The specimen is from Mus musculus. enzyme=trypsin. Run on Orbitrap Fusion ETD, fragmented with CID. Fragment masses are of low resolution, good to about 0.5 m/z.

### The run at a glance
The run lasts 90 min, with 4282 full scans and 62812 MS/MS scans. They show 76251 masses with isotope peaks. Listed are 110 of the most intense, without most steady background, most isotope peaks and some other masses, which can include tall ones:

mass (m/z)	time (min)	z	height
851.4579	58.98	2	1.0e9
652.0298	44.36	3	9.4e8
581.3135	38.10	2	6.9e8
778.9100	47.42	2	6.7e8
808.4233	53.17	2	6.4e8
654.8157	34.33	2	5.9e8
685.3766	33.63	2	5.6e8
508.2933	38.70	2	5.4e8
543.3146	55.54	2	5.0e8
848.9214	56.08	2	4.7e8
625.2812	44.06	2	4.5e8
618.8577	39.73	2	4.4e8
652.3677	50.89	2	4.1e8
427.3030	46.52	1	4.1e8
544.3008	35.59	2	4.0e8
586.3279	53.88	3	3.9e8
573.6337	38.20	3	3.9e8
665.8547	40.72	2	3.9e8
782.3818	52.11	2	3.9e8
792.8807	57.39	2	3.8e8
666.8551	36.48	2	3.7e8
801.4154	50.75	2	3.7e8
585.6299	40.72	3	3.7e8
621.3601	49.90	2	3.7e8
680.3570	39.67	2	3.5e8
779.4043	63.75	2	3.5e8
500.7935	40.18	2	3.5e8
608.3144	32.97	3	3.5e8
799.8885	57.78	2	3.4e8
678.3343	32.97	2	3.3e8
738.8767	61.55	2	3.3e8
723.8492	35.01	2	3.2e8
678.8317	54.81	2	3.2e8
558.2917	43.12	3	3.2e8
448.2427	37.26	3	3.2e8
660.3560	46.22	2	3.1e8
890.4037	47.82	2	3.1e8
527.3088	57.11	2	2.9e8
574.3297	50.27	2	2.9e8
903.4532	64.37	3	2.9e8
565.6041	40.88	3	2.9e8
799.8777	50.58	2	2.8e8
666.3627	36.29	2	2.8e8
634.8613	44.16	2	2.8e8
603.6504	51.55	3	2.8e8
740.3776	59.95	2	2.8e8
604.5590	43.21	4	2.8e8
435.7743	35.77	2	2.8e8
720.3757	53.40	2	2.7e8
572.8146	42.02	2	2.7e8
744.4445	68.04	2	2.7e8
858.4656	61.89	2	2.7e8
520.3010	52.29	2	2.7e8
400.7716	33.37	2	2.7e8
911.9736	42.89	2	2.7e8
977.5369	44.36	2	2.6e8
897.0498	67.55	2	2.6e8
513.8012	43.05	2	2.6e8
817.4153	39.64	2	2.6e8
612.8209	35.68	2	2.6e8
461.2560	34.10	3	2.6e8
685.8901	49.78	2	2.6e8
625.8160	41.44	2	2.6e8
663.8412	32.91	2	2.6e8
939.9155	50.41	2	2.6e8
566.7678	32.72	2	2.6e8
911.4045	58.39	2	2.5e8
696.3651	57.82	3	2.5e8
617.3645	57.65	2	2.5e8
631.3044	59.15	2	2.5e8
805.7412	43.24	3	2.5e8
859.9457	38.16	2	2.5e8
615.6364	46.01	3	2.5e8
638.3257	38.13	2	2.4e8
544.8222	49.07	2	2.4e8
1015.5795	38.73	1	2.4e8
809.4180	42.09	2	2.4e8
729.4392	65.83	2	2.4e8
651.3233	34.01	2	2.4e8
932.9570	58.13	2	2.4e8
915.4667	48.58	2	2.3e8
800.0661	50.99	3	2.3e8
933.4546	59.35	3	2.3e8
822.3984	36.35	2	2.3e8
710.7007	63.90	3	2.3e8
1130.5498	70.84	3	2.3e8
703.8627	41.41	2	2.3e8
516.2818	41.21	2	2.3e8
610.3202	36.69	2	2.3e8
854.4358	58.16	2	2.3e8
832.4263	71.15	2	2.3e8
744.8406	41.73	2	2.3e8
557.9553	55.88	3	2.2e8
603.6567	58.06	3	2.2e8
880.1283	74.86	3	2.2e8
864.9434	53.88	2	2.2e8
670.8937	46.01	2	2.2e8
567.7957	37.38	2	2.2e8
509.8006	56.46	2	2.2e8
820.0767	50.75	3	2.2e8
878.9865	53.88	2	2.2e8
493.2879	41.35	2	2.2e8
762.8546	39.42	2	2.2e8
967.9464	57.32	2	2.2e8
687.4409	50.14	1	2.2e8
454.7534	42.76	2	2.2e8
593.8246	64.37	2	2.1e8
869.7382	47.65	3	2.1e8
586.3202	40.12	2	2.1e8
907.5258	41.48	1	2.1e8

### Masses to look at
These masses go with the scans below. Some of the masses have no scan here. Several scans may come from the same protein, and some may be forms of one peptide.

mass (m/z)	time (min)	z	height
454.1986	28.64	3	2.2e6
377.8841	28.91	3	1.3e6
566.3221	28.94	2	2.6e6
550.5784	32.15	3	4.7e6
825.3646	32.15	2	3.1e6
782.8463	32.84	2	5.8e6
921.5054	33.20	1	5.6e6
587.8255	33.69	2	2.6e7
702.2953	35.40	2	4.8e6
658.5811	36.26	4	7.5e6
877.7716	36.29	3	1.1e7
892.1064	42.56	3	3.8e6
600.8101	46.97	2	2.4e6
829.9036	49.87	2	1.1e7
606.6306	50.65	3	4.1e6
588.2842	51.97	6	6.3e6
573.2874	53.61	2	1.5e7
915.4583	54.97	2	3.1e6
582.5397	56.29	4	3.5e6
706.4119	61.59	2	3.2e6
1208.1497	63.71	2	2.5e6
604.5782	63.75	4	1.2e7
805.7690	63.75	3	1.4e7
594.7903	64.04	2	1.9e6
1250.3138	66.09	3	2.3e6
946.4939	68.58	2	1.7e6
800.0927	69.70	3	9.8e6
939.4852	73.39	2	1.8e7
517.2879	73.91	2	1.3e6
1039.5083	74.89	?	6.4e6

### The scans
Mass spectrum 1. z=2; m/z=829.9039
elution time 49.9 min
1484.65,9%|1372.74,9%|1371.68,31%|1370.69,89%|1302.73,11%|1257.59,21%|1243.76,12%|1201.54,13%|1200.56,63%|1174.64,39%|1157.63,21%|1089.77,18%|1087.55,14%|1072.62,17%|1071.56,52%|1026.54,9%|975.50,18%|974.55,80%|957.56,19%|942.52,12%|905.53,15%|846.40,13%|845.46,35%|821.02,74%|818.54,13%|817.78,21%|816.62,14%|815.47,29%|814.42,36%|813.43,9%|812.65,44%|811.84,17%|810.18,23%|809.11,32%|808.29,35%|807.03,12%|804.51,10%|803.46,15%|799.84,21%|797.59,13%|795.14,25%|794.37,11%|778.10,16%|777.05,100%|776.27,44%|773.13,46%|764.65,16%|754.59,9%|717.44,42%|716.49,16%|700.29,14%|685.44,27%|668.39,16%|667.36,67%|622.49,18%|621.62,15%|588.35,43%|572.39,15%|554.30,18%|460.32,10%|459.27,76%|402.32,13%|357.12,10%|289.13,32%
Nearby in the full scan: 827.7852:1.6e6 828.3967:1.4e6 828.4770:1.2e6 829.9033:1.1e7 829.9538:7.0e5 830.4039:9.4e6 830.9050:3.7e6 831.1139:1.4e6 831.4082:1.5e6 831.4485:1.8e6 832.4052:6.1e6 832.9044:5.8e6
Proposed peptide: [+43.0058]-AIEQSIEQEEGLNR
P(correct): 85%
Close rivals: something else (15%)
Source protein: Syntaxin-1B (Stx1b, P61264)
Explained peaks:
  289.13 y2
  402.32 y3
  459.27 y4
  588.35 y5
  717.44 y6
  845.46 y7
  974.55 y8
  1087.55 y9
  1174.64 y10
  1302.73 y11
  716.49 y12^2
  773.13 y13^2
  357.12 b3
  572.39 b5
  685.44 b6
  814.42 b7
  942.52 b8
  1071.56 b9
  1200.56 b10
  1257.59 b11
  1370.69 b12
  1484.65 b13
  700.29 y6-NH3
  1157.63 y10-NH3
  554.30 b5-H2O
  667.36 b6-H2O
  821.02 precursor-H2O^2
  460.32 y4 iso1
  846.40 y7 iso1
  975.50 y8 iso1
  1072.62 b9 iso1
  1201.54 b10 iso1
  1371.68 b12 iso1

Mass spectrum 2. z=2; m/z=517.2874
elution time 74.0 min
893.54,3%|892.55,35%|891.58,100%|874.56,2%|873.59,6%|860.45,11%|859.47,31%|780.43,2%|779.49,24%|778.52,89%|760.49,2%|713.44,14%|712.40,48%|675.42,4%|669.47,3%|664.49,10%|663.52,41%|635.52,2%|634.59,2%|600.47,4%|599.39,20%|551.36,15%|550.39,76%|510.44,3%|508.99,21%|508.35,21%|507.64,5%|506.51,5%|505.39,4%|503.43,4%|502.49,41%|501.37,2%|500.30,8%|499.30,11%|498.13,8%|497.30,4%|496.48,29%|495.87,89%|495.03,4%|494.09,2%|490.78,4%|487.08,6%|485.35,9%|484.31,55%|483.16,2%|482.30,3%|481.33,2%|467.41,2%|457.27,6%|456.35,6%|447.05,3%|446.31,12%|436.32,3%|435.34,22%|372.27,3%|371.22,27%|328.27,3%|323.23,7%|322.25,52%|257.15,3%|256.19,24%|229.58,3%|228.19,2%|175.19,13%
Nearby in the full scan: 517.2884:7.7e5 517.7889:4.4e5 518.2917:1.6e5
Proposed peptide: [+43.0058]-VLDLDLFR
P(correct): 90%
Close rivals: -
Source protein: Serine--tRNA ligase, cytoplasmic (Sars1, P26638)
Explained peaks:
  175.19 y1
  322.25 y2
  435.34 y3
  550.39 y4
  663.52 y5
  778.52 y6
  891.58 y7
  446.31 y7^2
  256.19 b2
  371.22 b3
  484.31 b4
  599.39 b5
  712.40 b6
  859.47 b7
  760.49 y6-H2O
  873.59 y7-H2O
  228.19 a2
  456.35 a4
  508.35 precursor-H2O^2
  372.27 b3 iso1
  436.32 y3 iso1
  485.35 b4 iso1
  551.36 y4 iso1
  600.47 b5 iso1
  664.49 y5 iso1
  713.44 b6 iso1
  779.49 y6 iso1
  860.45 b7 iso1
  892.55 y7 iso1

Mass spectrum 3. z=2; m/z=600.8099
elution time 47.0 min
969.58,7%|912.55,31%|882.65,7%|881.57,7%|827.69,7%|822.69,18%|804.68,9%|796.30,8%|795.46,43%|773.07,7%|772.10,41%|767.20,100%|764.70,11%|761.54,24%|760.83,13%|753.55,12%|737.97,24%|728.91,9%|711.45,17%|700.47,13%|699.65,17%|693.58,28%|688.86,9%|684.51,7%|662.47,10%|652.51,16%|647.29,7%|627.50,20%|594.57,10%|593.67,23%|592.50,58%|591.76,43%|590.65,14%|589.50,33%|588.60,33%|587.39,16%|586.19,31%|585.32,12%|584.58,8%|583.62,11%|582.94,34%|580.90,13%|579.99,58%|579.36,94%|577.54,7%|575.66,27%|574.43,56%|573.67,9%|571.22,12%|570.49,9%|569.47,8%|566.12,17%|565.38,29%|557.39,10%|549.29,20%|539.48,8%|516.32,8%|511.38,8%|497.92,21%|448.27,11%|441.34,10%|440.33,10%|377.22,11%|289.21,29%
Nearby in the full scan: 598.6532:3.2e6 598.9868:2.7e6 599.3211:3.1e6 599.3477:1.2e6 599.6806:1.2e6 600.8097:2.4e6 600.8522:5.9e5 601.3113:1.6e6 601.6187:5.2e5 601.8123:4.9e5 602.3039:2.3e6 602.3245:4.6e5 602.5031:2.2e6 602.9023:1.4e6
Proposed peptide: [+43.0058]-YLGLHGLDNR
P(correct): 85%
Close rivals: something else (15%)
Source protein: A-type potassium channel modulatory protein DPP6 (Dpp6, Q9Z218)
Explained peaks:
  289.21 y2
  574.43 y5
  711.45 y6
  881.57 y8
  497.92 y9^2
  377.22 b3
  627.50 b5
  684.51 b6
  912.55 b8
  557.39 y5-NH3
  591.76 precursor-H2O^2

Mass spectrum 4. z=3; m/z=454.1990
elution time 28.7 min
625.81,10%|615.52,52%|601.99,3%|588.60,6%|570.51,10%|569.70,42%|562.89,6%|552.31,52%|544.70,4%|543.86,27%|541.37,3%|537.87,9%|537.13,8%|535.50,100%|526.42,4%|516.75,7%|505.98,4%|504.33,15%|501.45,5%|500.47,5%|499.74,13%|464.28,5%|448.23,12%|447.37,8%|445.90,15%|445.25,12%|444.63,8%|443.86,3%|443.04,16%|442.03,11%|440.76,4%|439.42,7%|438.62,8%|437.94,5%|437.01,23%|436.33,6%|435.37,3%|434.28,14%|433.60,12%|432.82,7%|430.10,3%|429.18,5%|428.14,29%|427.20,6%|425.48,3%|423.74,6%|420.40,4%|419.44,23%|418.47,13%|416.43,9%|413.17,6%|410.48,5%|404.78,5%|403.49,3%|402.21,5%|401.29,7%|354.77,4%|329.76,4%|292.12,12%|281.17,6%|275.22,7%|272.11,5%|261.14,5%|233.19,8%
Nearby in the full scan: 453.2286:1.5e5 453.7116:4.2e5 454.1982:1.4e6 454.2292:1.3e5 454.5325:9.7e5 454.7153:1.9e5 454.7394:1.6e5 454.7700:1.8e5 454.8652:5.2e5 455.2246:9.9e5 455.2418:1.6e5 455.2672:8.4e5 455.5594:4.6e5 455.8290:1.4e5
Proposed peptide: MC[+57.0215]ASSC[+57.0215]DFVKR
P(correct): 95%
Close rivals: -
Source protein: Lymphocyte antigen 6H (Ly6h, Q9WUC3)
Explained peaks:
  499.74 y8^2
  535.50 y9^2
  615.52 y10^2
  292.12 b2
  537.13 b5

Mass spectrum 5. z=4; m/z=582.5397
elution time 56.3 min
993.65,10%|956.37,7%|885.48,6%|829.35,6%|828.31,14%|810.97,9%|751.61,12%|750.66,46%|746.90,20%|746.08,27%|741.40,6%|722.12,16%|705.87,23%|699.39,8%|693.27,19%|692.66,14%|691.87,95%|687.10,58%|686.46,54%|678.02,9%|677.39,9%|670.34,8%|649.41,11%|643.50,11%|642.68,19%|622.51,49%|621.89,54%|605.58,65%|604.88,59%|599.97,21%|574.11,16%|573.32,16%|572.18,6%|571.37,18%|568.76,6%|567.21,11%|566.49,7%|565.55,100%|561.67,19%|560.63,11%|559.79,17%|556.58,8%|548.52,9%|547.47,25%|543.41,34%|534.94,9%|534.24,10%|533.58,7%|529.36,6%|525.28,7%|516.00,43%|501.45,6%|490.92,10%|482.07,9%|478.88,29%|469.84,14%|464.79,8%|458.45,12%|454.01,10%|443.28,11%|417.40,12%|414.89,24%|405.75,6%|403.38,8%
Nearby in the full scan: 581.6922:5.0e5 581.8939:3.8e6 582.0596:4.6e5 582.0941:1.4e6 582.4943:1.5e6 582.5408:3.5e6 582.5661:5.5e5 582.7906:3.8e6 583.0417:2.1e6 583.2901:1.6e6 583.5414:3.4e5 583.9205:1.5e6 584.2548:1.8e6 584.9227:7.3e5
Proposed peptide: not identified

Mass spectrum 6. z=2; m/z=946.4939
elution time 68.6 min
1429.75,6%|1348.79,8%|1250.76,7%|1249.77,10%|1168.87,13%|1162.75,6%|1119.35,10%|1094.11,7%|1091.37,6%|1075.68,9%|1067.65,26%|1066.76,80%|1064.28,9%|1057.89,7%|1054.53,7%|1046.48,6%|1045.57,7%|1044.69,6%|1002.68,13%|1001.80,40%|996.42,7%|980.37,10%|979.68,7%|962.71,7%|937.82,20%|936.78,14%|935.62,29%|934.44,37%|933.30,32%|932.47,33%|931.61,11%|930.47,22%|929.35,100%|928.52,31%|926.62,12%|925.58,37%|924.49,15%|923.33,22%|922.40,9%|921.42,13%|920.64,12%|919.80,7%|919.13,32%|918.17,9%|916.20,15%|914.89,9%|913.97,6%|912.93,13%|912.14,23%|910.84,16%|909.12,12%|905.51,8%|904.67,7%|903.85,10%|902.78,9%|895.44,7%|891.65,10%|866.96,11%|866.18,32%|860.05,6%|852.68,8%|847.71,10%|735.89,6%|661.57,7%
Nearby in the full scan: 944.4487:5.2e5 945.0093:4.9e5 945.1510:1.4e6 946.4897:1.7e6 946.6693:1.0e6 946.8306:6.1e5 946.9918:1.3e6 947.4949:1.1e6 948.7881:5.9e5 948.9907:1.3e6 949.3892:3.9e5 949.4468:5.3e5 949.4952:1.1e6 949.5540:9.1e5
Proposed peptide: KNDE[+57.0215]VSSLDAFLDLIR
P(correct): 15%
Close rivals: [+57.0215]-KNDEVSSLDAFLDLIR (5%); KND[+57.0215]EVSSLDAFLDLIR (5%); something else (75%)
Too few site-determining ions to place the modification firmly.
Source protein: Excitatory amino acid transporter 2 (Slc1a2, P43006), if the peptide is right
Explained peaks (first sequence):
  847.71 y7
  962.71 y8
  1075.68 y9
  1162.75 y10
  1249.77 y11
  1348.79 y12
  1045.57 b9
  937.82 precursor-H2O^2
  1250.76 y11 iso1

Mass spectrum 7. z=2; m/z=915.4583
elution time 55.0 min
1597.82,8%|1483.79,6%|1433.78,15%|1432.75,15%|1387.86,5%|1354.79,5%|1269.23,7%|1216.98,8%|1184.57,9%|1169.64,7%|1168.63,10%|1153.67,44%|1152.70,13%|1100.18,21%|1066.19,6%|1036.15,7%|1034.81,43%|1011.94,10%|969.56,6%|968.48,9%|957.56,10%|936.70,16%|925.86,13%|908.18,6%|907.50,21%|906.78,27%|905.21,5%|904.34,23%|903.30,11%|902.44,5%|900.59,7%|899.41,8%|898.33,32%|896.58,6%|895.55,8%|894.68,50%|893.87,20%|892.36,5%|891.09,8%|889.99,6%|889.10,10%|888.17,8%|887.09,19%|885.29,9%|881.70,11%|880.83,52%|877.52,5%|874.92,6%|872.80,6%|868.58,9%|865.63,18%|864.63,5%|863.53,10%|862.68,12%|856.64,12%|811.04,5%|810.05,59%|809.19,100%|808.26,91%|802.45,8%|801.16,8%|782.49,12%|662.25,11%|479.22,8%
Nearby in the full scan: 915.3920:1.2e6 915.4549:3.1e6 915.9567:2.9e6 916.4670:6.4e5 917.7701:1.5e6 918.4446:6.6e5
Proposed peptide: unknown

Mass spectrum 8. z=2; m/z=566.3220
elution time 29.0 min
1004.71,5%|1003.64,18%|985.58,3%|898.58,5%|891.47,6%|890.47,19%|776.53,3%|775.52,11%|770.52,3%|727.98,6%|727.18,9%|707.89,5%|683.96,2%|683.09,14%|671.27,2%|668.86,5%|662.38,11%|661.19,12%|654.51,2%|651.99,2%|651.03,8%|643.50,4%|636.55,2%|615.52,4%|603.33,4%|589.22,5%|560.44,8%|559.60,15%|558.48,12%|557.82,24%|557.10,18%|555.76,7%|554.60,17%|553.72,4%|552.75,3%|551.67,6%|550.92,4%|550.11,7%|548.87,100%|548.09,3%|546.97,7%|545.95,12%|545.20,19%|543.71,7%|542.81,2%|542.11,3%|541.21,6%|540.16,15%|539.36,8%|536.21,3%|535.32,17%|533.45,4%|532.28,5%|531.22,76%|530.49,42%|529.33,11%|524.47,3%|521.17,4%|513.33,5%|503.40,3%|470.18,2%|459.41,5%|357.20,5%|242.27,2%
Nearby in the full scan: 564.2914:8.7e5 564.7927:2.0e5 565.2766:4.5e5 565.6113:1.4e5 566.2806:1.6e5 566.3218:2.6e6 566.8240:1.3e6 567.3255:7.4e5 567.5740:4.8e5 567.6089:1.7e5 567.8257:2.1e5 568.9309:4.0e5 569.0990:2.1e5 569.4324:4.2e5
Proposed peptide: KLDLSNVQSK
P(correct): 99%
Close rivals: -
Source protein: Microtubule-associated protein tau (Mapt, P10637)
Explained peaks:
  662.38 y6
  775.52 y7
  890.47 y8
  1003.64 y9
  242.27 b2
  357.20 b3
  770.52 b7
  898.58 b8
  539.36 b5-H2O
  776.53 y7 iso1
  891.47 y8 iso1
  1004.71 y9 iso1

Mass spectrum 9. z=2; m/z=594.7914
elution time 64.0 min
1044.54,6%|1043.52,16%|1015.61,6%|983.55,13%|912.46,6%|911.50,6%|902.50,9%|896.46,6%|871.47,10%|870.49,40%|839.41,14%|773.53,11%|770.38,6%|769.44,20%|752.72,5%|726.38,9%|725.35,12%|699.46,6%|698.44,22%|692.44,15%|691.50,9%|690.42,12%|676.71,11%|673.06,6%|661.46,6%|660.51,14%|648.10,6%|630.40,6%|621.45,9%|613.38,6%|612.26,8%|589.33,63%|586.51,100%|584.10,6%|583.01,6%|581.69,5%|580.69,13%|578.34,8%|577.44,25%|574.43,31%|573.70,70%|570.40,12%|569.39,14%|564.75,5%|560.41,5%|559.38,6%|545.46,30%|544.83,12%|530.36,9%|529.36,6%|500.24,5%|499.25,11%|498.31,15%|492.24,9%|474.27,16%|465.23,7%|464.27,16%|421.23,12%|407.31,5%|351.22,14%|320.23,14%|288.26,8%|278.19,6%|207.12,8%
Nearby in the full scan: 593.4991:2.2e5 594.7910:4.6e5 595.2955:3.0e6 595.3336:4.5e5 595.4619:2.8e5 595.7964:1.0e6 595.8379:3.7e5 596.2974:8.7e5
Proposed peptide: [+43.0058]-GPDWILGEMK
P(correct): 85%
Close rivals: something else (15%)
Source protein: NADH dehydrogenase [ubiquinone] flavoprotein 1, mitochondrial (Ndufv1, Q91YT0)
Explained peaks:
  278.19 y2
  407.31 y3
  464.27 y4
  577.44 y5
  690.42 y6
  544.83 y9^2
  612.26 b5
  725.35 b6
  911.50 b8
  559.38 y5-H2O
  465.23 y4 iso1
  578.34 y5 iso1

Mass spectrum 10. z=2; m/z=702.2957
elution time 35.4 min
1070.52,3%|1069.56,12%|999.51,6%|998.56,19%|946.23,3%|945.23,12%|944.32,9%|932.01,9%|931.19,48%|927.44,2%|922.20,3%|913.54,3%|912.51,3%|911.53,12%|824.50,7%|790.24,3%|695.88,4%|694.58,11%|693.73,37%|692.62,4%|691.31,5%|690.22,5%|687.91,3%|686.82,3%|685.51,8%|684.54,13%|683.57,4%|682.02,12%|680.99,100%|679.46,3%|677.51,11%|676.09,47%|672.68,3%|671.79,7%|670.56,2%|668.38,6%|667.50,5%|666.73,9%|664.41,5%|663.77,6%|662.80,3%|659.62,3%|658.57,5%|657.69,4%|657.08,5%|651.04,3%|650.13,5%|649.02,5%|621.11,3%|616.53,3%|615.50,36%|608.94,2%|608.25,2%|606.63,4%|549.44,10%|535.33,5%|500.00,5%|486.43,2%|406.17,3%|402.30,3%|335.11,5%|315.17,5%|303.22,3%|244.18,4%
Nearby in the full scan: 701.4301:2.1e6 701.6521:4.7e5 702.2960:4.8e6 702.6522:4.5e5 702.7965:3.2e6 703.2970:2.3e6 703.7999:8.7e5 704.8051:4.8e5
Proposed peptide: [+43.0058]-MC[+57.0215]ASSC[+57.0215]DFVKR
P(correct): 80%
Close rivals: something else (20%)
Source protein: Lymphocyte antigen 6H (Ly6h, Q9WUC3), if the peptide is right
Explained peaks:
  303.22 y2
  402.30 y3
  549.44 y4
  664.41 y5
  824.50 y6
  911.53 y7
  998.56 y8
  1069.56 y9
  535.33 y9^2
  335.11 b2
  406.17 b3
  615.50 y10^2 or b10^2
  693.73 precursor-H2O^2
  912.51 y7 iso1
  999.51 y8 iso1
  1070.52 y9 iso1

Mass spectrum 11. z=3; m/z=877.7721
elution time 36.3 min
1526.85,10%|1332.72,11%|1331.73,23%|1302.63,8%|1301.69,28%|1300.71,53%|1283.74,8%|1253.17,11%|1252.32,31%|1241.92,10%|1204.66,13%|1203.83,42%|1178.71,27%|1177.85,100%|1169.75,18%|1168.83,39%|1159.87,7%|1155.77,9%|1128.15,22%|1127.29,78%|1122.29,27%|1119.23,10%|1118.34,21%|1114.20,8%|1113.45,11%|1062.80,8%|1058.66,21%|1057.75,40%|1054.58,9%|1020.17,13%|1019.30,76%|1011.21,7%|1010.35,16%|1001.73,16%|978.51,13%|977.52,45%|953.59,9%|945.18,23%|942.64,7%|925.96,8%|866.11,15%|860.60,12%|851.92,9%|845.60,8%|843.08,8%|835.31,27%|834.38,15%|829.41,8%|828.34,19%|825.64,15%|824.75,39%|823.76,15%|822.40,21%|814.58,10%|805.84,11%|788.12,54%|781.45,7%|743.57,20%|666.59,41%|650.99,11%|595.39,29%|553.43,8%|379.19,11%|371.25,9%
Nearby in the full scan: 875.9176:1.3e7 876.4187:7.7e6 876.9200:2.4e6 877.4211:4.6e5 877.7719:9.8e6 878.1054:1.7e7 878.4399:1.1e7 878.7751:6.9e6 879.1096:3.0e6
Proposed peptide: KPYQLIAQDNEPEKPVADSETKM
P(correct): 99%
Close rivals: -
Source protein: Excitatory amino acid transporter 1 (Slc1a3, P56564)
Explained peaks:
  379.19 y3
  595.39 y5
  781.45 y7
  977.52 y9
  553.43 y10^2
  1331.73 y12
  666.59 y12^2
  788.12 y14^2
  845.60 y15^2
  945.18 y17^2
  1001.73 y18^2
  1122.29 y20^2
  1203.83 y21^2
  1252.32 y22^2
  835.31 y22^3
  743.57 b6
  814.58 b7
  942.64 b8
  1300.71 b11
  650.99 b11^2
  1526.85 b13
  925.96 b16^2
  1019.30 b18^2
  1062.80 b19^2
  1127.29 b20^2
  1177.85 b21^2
  1241.92 b22^2
  371.25 b3-H2O
  1283.74 b11-NH3
  1118.34 b20-H2O^2
  1168.83 b21-H2O^2
  828.34 b14^2 or b22^3
  1057.75 b9 or y19^2
  978.51 y9 iso1
  1301.69 b11 iso1
  1332.72 y12 iso1

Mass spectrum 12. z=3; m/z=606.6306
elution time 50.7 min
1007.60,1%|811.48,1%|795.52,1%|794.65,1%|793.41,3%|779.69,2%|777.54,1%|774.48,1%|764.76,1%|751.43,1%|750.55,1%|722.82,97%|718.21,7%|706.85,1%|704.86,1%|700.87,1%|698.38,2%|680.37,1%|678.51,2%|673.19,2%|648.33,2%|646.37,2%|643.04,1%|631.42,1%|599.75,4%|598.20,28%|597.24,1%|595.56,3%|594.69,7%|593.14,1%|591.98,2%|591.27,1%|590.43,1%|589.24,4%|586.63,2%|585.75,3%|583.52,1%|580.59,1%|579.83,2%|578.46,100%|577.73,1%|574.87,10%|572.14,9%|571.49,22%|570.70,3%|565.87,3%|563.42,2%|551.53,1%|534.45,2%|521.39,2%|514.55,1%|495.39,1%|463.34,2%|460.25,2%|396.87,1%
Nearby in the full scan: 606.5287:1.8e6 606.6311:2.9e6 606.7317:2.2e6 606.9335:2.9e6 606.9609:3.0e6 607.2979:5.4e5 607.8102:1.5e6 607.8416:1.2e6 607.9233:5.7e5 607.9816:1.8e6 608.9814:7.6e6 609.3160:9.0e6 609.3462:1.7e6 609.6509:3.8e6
Proposed peptide: [+43.0058]-KFVEVMTEYNATQSK
P(correct): 75%
Close rivals: K[+43.0058]FVEVMTEYNATQSK (5%); something else (20%)
Too few site-determining ions to place the modification firmly.
Source protein: Syntaxin-1B (Stx1b, P61264), if the peptide is right
Explained peaks (first sequence):
  585.75 b9^2
  678.51 b11^2

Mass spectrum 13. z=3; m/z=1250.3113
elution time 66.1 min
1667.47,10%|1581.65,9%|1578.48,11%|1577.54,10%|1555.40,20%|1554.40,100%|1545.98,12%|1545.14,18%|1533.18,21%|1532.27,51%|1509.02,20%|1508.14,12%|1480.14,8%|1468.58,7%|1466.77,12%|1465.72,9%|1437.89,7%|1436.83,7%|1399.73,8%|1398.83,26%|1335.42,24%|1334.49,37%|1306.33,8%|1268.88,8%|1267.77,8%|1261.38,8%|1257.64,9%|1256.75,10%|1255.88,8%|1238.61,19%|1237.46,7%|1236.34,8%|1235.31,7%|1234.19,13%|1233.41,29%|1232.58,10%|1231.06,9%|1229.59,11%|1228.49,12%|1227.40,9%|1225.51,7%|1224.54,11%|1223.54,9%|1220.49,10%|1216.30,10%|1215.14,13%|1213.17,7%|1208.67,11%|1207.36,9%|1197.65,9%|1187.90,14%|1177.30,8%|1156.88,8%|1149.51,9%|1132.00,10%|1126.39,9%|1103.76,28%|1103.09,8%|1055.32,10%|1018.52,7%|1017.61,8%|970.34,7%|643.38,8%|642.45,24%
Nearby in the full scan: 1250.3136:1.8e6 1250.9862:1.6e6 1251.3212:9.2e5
Proposed peptide: ELLTEFGYKGEETPVIVGSALC[+57.0215]ALEQ[+0.9840]RDPELGVK
P(correct): 50%
Close rivals: ELLTEFGYKGEETPVIVGSALC[+57.0215]ALEQRDPELGVK isolated at M+1 (25%); something else (25%)
A deamidated peptide is hard to tell from a heavier isotope of the unmodified one.
Source protein: Elongation factor Tu, mitochondrial (Tufm, Q8BFR5), if the peptide is right
Explained peaks (first sequence):
  642.45 y6
  1177.30 y22^2
  1306.33 y24^2
  1334.49 y25^2
  1398.83 y26^2
  1480.14 y27^2
  1509.02 y28^2
  1055.32 y29^3
  1132.00 y31^3
  1197.65 b22^2
  1233.41 b23^2
  1554.40 b28^2
  1667.47 b30^2
  643.38 y6 iso1

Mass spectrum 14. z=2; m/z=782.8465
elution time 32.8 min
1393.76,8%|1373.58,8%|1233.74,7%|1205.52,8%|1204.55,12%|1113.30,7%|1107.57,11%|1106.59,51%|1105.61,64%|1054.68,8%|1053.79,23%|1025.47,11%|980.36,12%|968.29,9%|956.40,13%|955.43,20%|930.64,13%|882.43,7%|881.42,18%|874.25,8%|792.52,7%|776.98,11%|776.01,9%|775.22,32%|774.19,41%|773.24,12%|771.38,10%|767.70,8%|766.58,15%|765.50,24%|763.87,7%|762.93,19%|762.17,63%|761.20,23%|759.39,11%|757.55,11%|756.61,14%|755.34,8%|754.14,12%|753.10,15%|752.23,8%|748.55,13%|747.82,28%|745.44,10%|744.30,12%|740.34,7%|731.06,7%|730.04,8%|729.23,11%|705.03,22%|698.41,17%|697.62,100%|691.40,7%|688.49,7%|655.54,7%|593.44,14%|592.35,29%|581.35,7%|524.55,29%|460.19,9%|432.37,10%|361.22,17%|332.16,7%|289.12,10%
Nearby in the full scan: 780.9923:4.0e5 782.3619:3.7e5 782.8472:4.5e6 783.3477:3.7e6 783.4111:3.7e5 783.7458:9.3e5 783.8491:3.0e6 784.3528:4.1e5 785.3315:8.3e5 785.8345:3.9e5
Proposed peptide: [+43.0058]-QC[+57.0215]QPTDTVC[+57.0215]ASVR
P(correct): 90%
Close rivals: -
Source protein: Lymphocyte antigen 6H (Ly6h, Q9WUC3)
Explained peaks:
  361.22 y3
  432.37 y4
  592.35 y5
  691.40 y6
  792.52 y7
  1105.61 y10
  1233.74 y11
  1393.76 y12
  697.62 y12^2
  332.16 b2
  460.19 b3
  773.24 b6
  874.25 b7
  1204.55 b10
  688.49 y12-H2O^2
  955.43 b8-H2O
  1373.58 b12-NH3
  774.19 precursor-H2O^2
  593.44 y5 iso1
  1106.59 y10 iso1
  1205.52 b10 iso1

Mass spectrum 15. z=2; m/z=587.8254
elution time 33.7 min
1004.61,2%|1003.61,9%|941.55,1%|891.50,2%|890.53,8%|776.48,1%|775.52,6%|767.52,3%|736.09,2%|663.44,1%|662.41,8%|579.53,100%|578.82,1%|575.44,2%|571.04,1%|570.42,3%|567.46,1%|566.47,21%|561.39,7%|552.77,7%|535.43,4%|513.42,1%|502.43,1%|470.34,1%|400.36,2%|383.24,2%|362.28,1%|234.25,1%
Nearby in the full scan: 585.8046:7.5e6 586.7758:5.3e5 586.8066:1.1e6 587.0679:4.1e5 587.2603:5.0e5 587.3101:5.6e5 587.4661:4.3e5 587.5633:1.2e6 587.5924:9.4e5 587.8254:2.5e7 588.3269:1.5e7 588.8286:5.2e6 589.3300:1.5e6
Compared with scan 8, this peptide measures about 43.01 Da heavier. Recurring here: that scan's y6, y7, y8 and y9. Moved by the same mass: that scan's b3 to 400.36, b8 to 941.55.
Proposed peptide: [+43.0058]-KLDLSNVQSK
P(correct): 90%
Close rivals: -
Source protein: Microtubule-associated protein tau (Mapt, P10637)
Explained peaks:
  234.25 y2
  362.28 y3
  575.44 y5
  662.41 y6
  775.52 y7
  890.53 y8
  1003.61 y9
  400.36 b3
  513.42 b4
  941.55 b8
  383.24 b3-NH3
  663.44 y6 iso1
  776.48 y7 iso1
  891.50 y8 iso1
  1004.61 y9 iso1

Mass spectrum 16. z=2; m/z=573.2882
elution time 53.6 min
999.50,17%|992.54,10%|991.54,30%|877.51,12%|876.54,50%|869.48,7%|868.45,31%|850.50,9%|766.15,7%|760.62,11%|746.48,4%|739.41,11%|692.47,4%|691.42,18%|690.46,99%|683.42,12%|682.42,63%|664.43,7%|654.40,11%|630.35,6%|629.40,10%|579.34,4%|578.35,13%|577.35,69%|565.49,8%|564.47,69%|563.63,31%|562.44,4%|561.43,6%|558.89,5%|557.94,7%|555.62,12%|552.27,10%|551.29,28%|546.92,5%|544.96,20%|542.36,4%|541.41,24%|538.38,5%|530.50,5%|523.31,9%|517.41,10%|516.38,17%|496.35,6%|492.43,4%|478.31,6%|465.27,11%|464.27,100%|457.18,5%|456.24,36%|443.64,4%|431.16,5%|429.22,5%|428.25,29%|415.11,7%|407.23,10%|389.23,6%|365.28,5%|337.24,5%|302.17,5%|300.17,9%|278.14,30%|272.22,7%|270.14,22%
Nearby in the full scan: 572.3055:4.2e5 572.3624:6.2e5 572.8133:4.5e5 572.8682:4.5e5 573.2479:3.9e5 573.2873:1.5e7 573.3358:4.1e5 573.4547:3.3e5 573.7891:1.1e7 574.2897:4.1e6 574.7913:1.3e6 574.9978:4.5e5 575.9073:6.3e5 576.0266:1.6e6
Compared with scan 9, the neutral mass is about 43.01 Da lighter. The peaks in common include that scan's y2, y3, y4, y5, y6 and y9^2. Shifted by that mass: that scan's b6 to 682.42, b8 to 868.45.
Proposed peptide: GPDWILGEMK
P(correct): 99%
Close rivals: -
Source protein: NADH dehydrogenase [ubiquinone] flavoprotein 1, mitochondrial (Ndufv1, Q91YT0)
Explained peaks:
  278.14 y2
  407.23 y3
  464.27 y4
  577.35 y5
  690.46 y6
  876.54 y7
  991.54 y8
  496.35 y8^2
  544.96 y9^2
  270.14 b3
  456.24 b4
  682.42 b6
  739.41 b7
  868.45 b8
  999.50 b9
  389.23 y3-H2O
  551.29 b5-H2O
  664.43 b6-H2O
  850.50 b8-H2O
  428.25 a4
  654.40 a6
  564.47 precursor-H2O^2
  457.18 b4 iso1
  465.27 y4 iso1
  552.27 b5-H2O iso1
  578.35 y5 iso1
  683.42 b6 iso1
  691.42 y6 iso1
  869.48 b8 iso1
  877.51 y7 iso1
  992.54 y8 iso1

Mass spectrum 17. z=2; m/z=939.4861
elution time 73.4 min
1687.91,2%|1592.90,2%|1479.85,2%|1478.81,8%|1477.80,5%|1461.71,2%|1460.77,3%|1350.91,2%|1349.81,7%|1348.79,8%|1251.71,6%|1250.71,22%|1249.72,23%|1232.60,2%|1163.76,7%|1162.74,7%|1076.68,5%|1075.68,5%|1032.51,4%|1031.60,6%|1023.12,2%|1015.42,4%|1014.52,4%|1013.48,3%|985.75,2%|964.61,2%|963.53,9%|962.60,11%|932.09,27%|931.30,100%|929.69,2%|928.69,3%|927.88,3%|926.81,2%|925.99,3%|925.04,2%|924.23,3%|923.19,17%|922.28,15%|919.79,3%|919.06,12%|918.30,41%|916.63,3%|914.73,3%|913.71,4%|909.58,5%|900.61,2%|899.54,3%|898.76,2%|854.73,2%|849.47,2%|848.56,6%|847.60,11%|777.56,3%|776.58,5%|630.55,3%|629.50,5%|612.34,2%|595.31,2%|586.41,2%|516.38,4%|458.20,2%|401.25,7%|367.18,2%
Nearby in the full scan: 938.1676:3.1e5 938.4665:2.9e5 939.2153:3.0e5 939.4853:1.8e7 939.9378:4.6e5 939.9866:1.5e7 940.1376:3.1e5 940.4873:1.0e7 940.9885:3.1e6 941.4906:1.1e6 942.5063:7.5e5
Proposed peptide: [+43.0058]-KNDEVSSLDAFLDLIR
P(correct): 85%
Close rivals: something else (15%)
Source protein: Excitatory amino acid transporter 2 (Slc1a2, P43006)
Explained peaks:
  516.38 y4
  629.50 y5
  776.58 y6
  847.60 y7
  962.60 y8
  1075.68 y9
  1162.74 y10
  1249.72 y11
  1348.79 y12
  401.25 b3
  916.63 b8
  1031.60 b9
  612.34 b5-NH3
  899.54 b8-NH3
  1013.48 b9-H2O
  1014.52 b9-NH3
  1232.60 b11-NH3
  777.56 y6 iso1
  848.56 y7 iso1
  900.61 b8-NH3 iso1
  1032.51 b9 iso1
  1250.71 y11 iso1
  1349.81 y12 iso1

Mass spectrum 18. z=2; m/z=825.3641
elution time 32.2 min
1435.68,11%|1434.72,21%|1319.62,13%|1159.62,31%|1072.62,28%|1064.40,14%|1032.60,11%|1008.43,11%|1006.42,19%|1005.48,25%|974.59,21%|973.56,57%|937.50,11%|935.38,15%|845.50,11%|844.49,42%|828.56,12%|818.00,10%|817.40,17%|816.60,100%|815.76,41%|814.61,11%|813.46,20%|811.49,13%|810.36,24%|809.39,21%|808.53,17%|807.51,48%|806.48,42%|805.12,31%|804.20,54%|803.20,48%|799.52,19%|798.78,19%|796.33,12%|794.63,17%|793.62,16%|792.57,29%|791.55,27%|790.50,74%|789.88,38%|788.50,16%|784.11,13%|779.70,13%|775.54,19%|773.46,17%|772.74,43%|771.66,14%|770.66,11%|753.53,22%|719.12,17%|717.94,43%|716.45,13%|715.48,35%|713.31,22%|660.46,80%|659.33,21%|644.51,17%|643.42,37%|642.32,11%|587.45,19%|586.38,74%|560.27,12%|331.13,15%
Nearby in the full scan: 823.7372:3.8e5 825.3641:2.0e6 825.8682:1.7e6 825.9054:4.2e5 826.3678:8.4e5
Proposed peptide: [+57.0215]-SADC[+57.0215]SVEEEPWKR
P(correct): 85%
Close rivals: something else (15%)
Source protein: Excitatory amino acid transporter 2 (Slc1a2, P43006)
Explained peaks:
  586.38 y4
  715.48 y5
  844.49 y6
  973.56 y7
  1072.62 y8
  1159.62 y9
  1319.62 y10
  660.46 y10^2
  1434.72 y11
  717.94 y11^2
  753.53 y12^2
  331.13 b3
  806.48 b7
  935.38 b8
  1064.40 b9
  560.27 b5-H2O
  659.33 b6-H2O
  816.60 precursor-H2O^2
  587.45 y4 iso1
  716.45 y5 iso1
  845.50 y6 iso1
  974.59 y7 iso1
  1435.68 y11 iso1

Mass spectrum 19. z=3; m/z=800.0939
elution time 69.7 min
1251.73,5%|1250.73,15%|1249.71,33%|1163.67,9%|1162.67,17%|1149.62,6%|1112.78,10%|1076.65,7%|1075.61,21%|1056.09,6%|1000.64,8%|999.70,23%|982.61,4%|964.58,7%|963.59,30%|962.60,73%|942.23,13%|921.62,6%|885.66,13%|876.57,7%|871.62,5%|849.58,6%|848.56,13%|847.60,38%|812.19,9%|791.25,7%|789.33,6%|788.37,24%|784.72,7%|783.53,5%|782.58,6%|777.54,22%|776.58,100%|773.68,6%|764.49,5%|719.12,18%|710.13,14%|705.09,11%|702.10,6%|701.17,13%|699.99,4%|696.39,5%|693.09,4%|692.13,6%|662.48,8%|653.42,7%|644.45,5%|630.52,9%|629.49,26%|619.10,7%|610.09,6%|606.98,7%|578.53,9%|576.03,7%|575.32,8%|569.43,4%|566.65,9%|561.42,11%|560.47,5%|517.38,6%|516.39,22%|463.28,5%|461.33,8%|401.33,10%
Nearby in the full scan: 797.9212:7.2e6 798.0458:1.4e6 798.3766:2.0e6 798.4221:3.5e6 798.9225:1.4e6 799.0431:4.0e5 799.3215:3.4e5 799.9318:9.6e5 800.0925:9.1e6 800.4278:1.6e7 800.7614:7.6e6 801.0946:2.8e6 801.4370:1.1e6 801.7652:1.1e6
Relative to scan 17, this peptide measures about 520.30 Da heavier. Recurring here: that scan's y4, y5, y7, y8, y9, y10 and y11. Shifted by that mass: that scan's b3 to 921.62 (b9 here).
Proposed peptide: [-17.0265]-QLGPGKKNDEVSSLDAFLDLIR
P(correct): 99%
Close rivals: -
Source protein: Excitatory amino acid transporter 2 (Slc1a2, P43006)
Explained peaks:
  401.33 y3
  516.39 y4
  629.49 y5
  847.60 y7
  962.60 y8
  1075.61 y9
  1162.67 y10
  1249.71 y11
  921.62 b9
  461.33 b9^2
  1149.62 b11
  575.32 b11^2
  619.10 b12^2
  662.48 b13^2
  719.12 b14^2
  812.19 b16^2
  885.66 b17^2
  942.23 b18^2
  999.70 b19^2
  1056.09 b20^2
  1112.78 b21^2
  653.42 b13-H2O^2
  710.13 b14-H2O^2
  776.58 y6 or b15^2
  517.38 y4 iso1
  630.52 y5 iso1
  848.56 y7 iso1
  963.59 y8 iso1
  1076.65 y9 iso1
  1163.67 y10 iso1
  1250.73 y11 iso1

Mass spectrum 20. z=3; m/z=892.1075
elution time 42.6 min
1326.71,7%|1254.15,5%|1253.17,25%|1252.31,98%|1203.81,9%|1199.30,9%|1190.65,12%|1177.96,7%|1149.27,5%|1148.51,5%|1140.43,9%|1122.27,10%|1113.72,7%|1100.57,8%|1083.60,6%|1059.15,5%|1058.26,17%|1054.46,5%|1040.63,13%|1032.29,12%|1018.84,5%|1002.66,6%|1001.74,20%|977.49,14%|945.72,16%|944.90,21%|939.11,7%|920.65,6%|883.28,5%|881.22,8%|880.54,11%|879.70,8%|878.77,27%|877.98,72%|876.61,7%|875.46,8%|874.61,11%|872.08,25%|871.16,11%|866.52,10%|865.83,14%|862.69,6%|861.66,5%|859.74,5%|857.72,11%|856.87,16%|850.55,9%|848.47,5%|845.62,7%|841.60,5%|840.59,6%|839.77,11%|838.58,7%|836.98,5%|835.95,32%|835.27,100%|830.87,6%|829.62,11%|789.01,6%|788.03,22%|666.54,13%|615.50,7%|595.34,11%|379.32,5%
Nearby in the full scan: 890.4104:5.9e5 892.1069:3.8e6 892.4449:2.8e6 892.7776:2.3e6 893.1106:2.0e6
Compared with scan 11, the neutral mass is about 43.01 Da heavier. The peaks in common include that scan's y14^2, y15^2, y17^2, y18^2, y20^2, y21^2, y22^2 and y22^3. Shifted by that mass, divided by the ion's charge: that scan's b18^2 to 1040.63, b21^2 to 1199.30.
Proposed peptide: [+43.0058]-KPYQLIAQDNEPEKPVADSETKM
P(correct): 85%
Close rivals: something else (15%)
Source protein: Excitatory amino acid transporter 1 (Slc1a3, P56564)
Explained peaks:
  379.32 y3
  595.34 y5
  880.54 y8
  977.49 y9
  666.54 y12^2
  788.03 y14^2
  845.62 y15^2
  944.90 y17^2
  1001.74 y18^2
  1058.26 y19^2
  1122.27 y20^2
  1203.81 y21^2
  1252.31 y22^2
  835.27 y22^3
  1100.57 b9
  1040.63 b18^2
  1199.30 b21^2
  1083.60 b9-NH3
  1326.71 b11-NH3

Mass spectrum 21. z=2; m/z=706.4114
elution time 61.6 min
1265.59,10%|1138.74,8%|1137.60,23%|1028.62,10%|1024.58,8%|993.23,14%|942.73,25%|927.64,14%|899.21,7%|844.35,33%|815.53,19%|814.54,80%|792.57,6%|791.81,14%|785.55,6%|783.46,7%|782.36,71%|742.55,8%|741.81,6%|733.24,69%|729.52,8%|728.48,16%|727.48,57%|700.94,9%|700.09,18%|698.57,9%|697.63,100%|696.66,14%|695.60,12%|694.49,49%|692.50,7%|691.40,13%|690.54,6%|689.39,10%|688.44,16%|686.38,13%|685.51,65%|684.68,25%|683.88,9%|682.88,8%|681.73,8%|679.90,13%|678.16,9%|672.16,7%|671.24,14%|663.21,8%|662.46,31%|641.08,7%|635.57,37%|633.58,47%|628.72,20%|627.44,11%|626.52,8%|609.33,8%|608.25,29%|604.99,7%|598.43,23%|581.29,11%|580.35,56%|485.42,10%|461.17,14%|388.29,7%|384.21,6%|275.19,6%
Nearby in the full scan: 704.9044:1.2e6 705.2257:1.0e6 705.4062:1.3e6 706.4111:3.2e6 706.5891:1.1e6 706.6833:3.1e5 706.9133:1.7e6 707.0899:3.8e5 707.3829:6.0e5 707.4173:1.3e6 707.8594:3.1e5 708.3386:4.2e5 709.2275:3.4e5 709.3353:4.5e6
Proposed peptide: [+43.0058]-VLGATLSPELIQK
P(correct): 90%
Close rivals: -
Source protein: Puromycin-sensitive aminopeptidase (Npepps, Q11011)
Explained peaks:
  275.19 y2
  388.29 y3
  727.48 y6
  814.54 y7
  927.64 y8
  1028.62 y9
  635.57 y12^2
  384.21 b4
  485.42 b5
  598.43 b6
  685.51 b7
  782.36 b8
  1024.58 b10
  1137.60 b11
  626.52 y12-H2O^2
  580.35 b6-H2O
  697.63 precursor-H2O^2
  581.29 b6-H2O iso1
  686.38 b7 iso1
  728.48 y6 iso1
  783.46 b8 iso1
  815.53 y7 iso1

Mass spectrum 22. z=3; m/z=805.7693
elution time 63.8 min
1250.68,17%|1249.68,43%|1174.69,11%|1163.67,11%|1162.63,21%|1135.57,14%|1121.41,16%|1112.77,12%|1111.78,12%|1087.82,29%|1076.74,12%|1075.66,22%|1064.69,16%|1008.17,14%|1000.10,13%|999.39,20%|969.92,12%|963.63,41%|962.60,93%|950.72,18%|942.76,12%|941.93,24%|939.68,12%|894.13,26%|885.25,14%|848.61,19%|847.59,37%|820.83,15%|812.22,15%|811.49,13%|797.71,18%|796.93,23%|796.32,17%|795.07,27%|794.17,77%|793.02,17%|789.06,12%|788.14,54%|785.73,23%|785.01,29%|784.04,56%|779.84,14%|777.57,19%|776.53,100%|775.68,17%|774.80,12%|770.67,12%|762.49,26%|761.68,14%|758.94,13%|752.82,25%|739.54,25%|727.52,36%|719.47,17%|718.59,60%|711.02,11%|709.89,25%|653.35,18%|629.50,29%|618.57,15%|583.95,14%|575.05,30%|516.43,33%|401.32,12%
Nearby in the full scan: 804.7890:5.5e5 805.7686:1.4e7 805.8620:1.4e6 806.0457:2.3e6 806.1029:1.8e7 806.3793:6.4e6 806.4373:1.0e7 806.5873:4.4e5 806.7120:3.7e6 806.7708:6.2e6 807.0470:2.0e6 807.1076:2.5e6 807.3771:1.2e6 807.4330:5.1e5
Against scan 19, this peptide measures about 17.03 Da heavier. Shared peaks include that scan's y3, y4, y5, y7, y8, y9, y10 and y11. Shifted by that mass, divided by the ion's charge: that scan's b11^2 to 583.95, b14^2 to 727.52, b16^2 to 820.83, b17^2 to 894.13, b18^2 to 950.72.
Proposed peptide: QLGPGKKNDEVSSLDAFLDLIR
P(correct): 99%
Close rivals: -
Source protein: Excitatory amino acid transporter 2 (Slc1a2, P43006)
Explained peaks:
  401.32 y3
  516.43 y4
  629.50 y5
  776.53 y6
  847.59 y7
  962.60 y8
  1075.66 y9
  1162.63 y10
  1249.68 y11
  739.54 y13^2
  796.93 y14^2
  1087.82 y20^2
  583.95 b11^2
  727.52 b14^2
  820.83 b16^2
  894.13 b17^2
  950.72 b18^2
  1008.17 b19^2
  1064.69 b20^2
  1121.41 b21^2
  788.14 y14-H2O^2
  575.05 b11-H2O^2
  618.57 b12-H2O^2
  718.59 b14-H2O^2
  811.49 b16-H2O^2
  777.57 y6 iso1
  848.61 y7 iso1
  963.63 y8 iso1
  1076.74 y9 iso1
  1163.67 y10 iso1
  1250.68 y11 iso1

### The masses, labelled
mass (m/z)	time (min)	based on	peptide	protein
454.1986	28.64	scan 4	MC[+57.0215]ASSC[+57.0215]DFVKR	Ly6h
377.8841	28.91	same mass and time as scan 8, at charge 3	KLDLSNVQSK	Mapt
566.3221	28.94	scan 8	KLDLSNVQSK	Mapt
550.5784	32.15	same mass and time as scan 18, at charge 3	[+57.0215]-SADC[+57.0215]SVEEEPWKR	Slc1a2
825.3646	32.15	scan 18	[+57.0215]-SADC[+57.0215]SVEEEPWKR	Slc1a2
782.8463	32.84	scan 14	[+43.0058]-QC[+57.0215]QPTDTVC[+57.0215]ASVR	Ly6h
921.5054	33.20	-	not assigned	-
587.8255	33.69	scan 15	[+43.0058]-KLDLSNVQSK	Mapt
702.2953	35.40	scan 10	[+43.0058]-MC[+57.0215]ASSC[+57.0215]DFVKR (uncertain)	Ly6h, if the peptide is right
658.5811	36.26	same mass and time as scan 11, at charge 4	KPYQLIAQDNEPEKPVADSETKM	Slc1a3
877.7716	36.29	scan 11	KPYQLIAQDNEPEKPVADSETKM	Slc1a3
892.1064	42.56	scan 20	[+43.0058]-KPYQLIAQDNEPEKPVADSETKM	Slc1a3
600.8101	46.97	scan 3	[+43.0058]-YLGLHGLDNR	Dpp6
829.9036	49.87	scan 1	[+43.0058]-AIEQSIEQEEGLNR	Stx1b
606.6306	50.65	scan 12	[+43.0058]-KFVEVMTEYNATQSK (uncertain)	Stx1b, if the peptide is right
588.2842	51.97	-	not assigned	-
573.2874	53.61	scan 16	GPDWILGEMK	Ndufv1
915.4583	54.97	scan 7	not assigned	-
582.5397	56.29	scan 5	not assigned	-
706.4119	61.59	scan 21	[+43.0058]-VLGATLSPELIQK	Npepps
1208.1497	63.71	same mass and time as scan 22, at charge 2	QLGPGKKNDEVSSLDAFLDLIR	Slc1a2
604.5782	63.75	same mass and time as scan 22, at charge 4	QLGPGKKNDEVSSLDAFLDLIR	Slc1a2
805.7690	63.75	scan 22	QLGPGKKNDEVSSLDAFLDLIR	Slc1a2
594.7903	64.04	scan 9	[+43.0058]-GPDWILGEMK	Ndufv1
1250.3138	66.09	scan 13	ELLTEFGYKGEETPVIVGSALC[+57.0215]ALEQ[+0.9840]RDPELGVK (uncertain)	Tufm, if the peptide is right
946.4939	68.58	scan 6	KNDE[+57.0215]VSSLDAFLDLIR (only a guess)	Slc1a2, if the peptide is right
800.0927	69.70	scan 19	[-17.0265]-QLGPGKKNDEVSSLDAFLDLIR	Slc1a2
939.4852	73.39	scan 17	[+43.0058]-KNDEVSSLDAFLDLIR	Slc1a2
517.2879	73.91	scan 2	[+43.0058]-VLDLDLFR	Sars1
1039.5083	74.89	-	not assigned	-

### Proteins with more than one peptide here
- Scans 4 and 14: 2 peptides of Lymphocyte antigen 6H (Ly6h, Q9WUC3). These scans cover residues 43-55 and 71-81 of its 139 residues. Scan 10 may belong here too.
- Scans 17, 18, 19 and 22: 3 peptides of Excitatory amino acid transporter 2 (Slc1a2, P43006). These scans cover residues 152-173 and 558-570 of its 572 residues. Scan 6 may belong here too.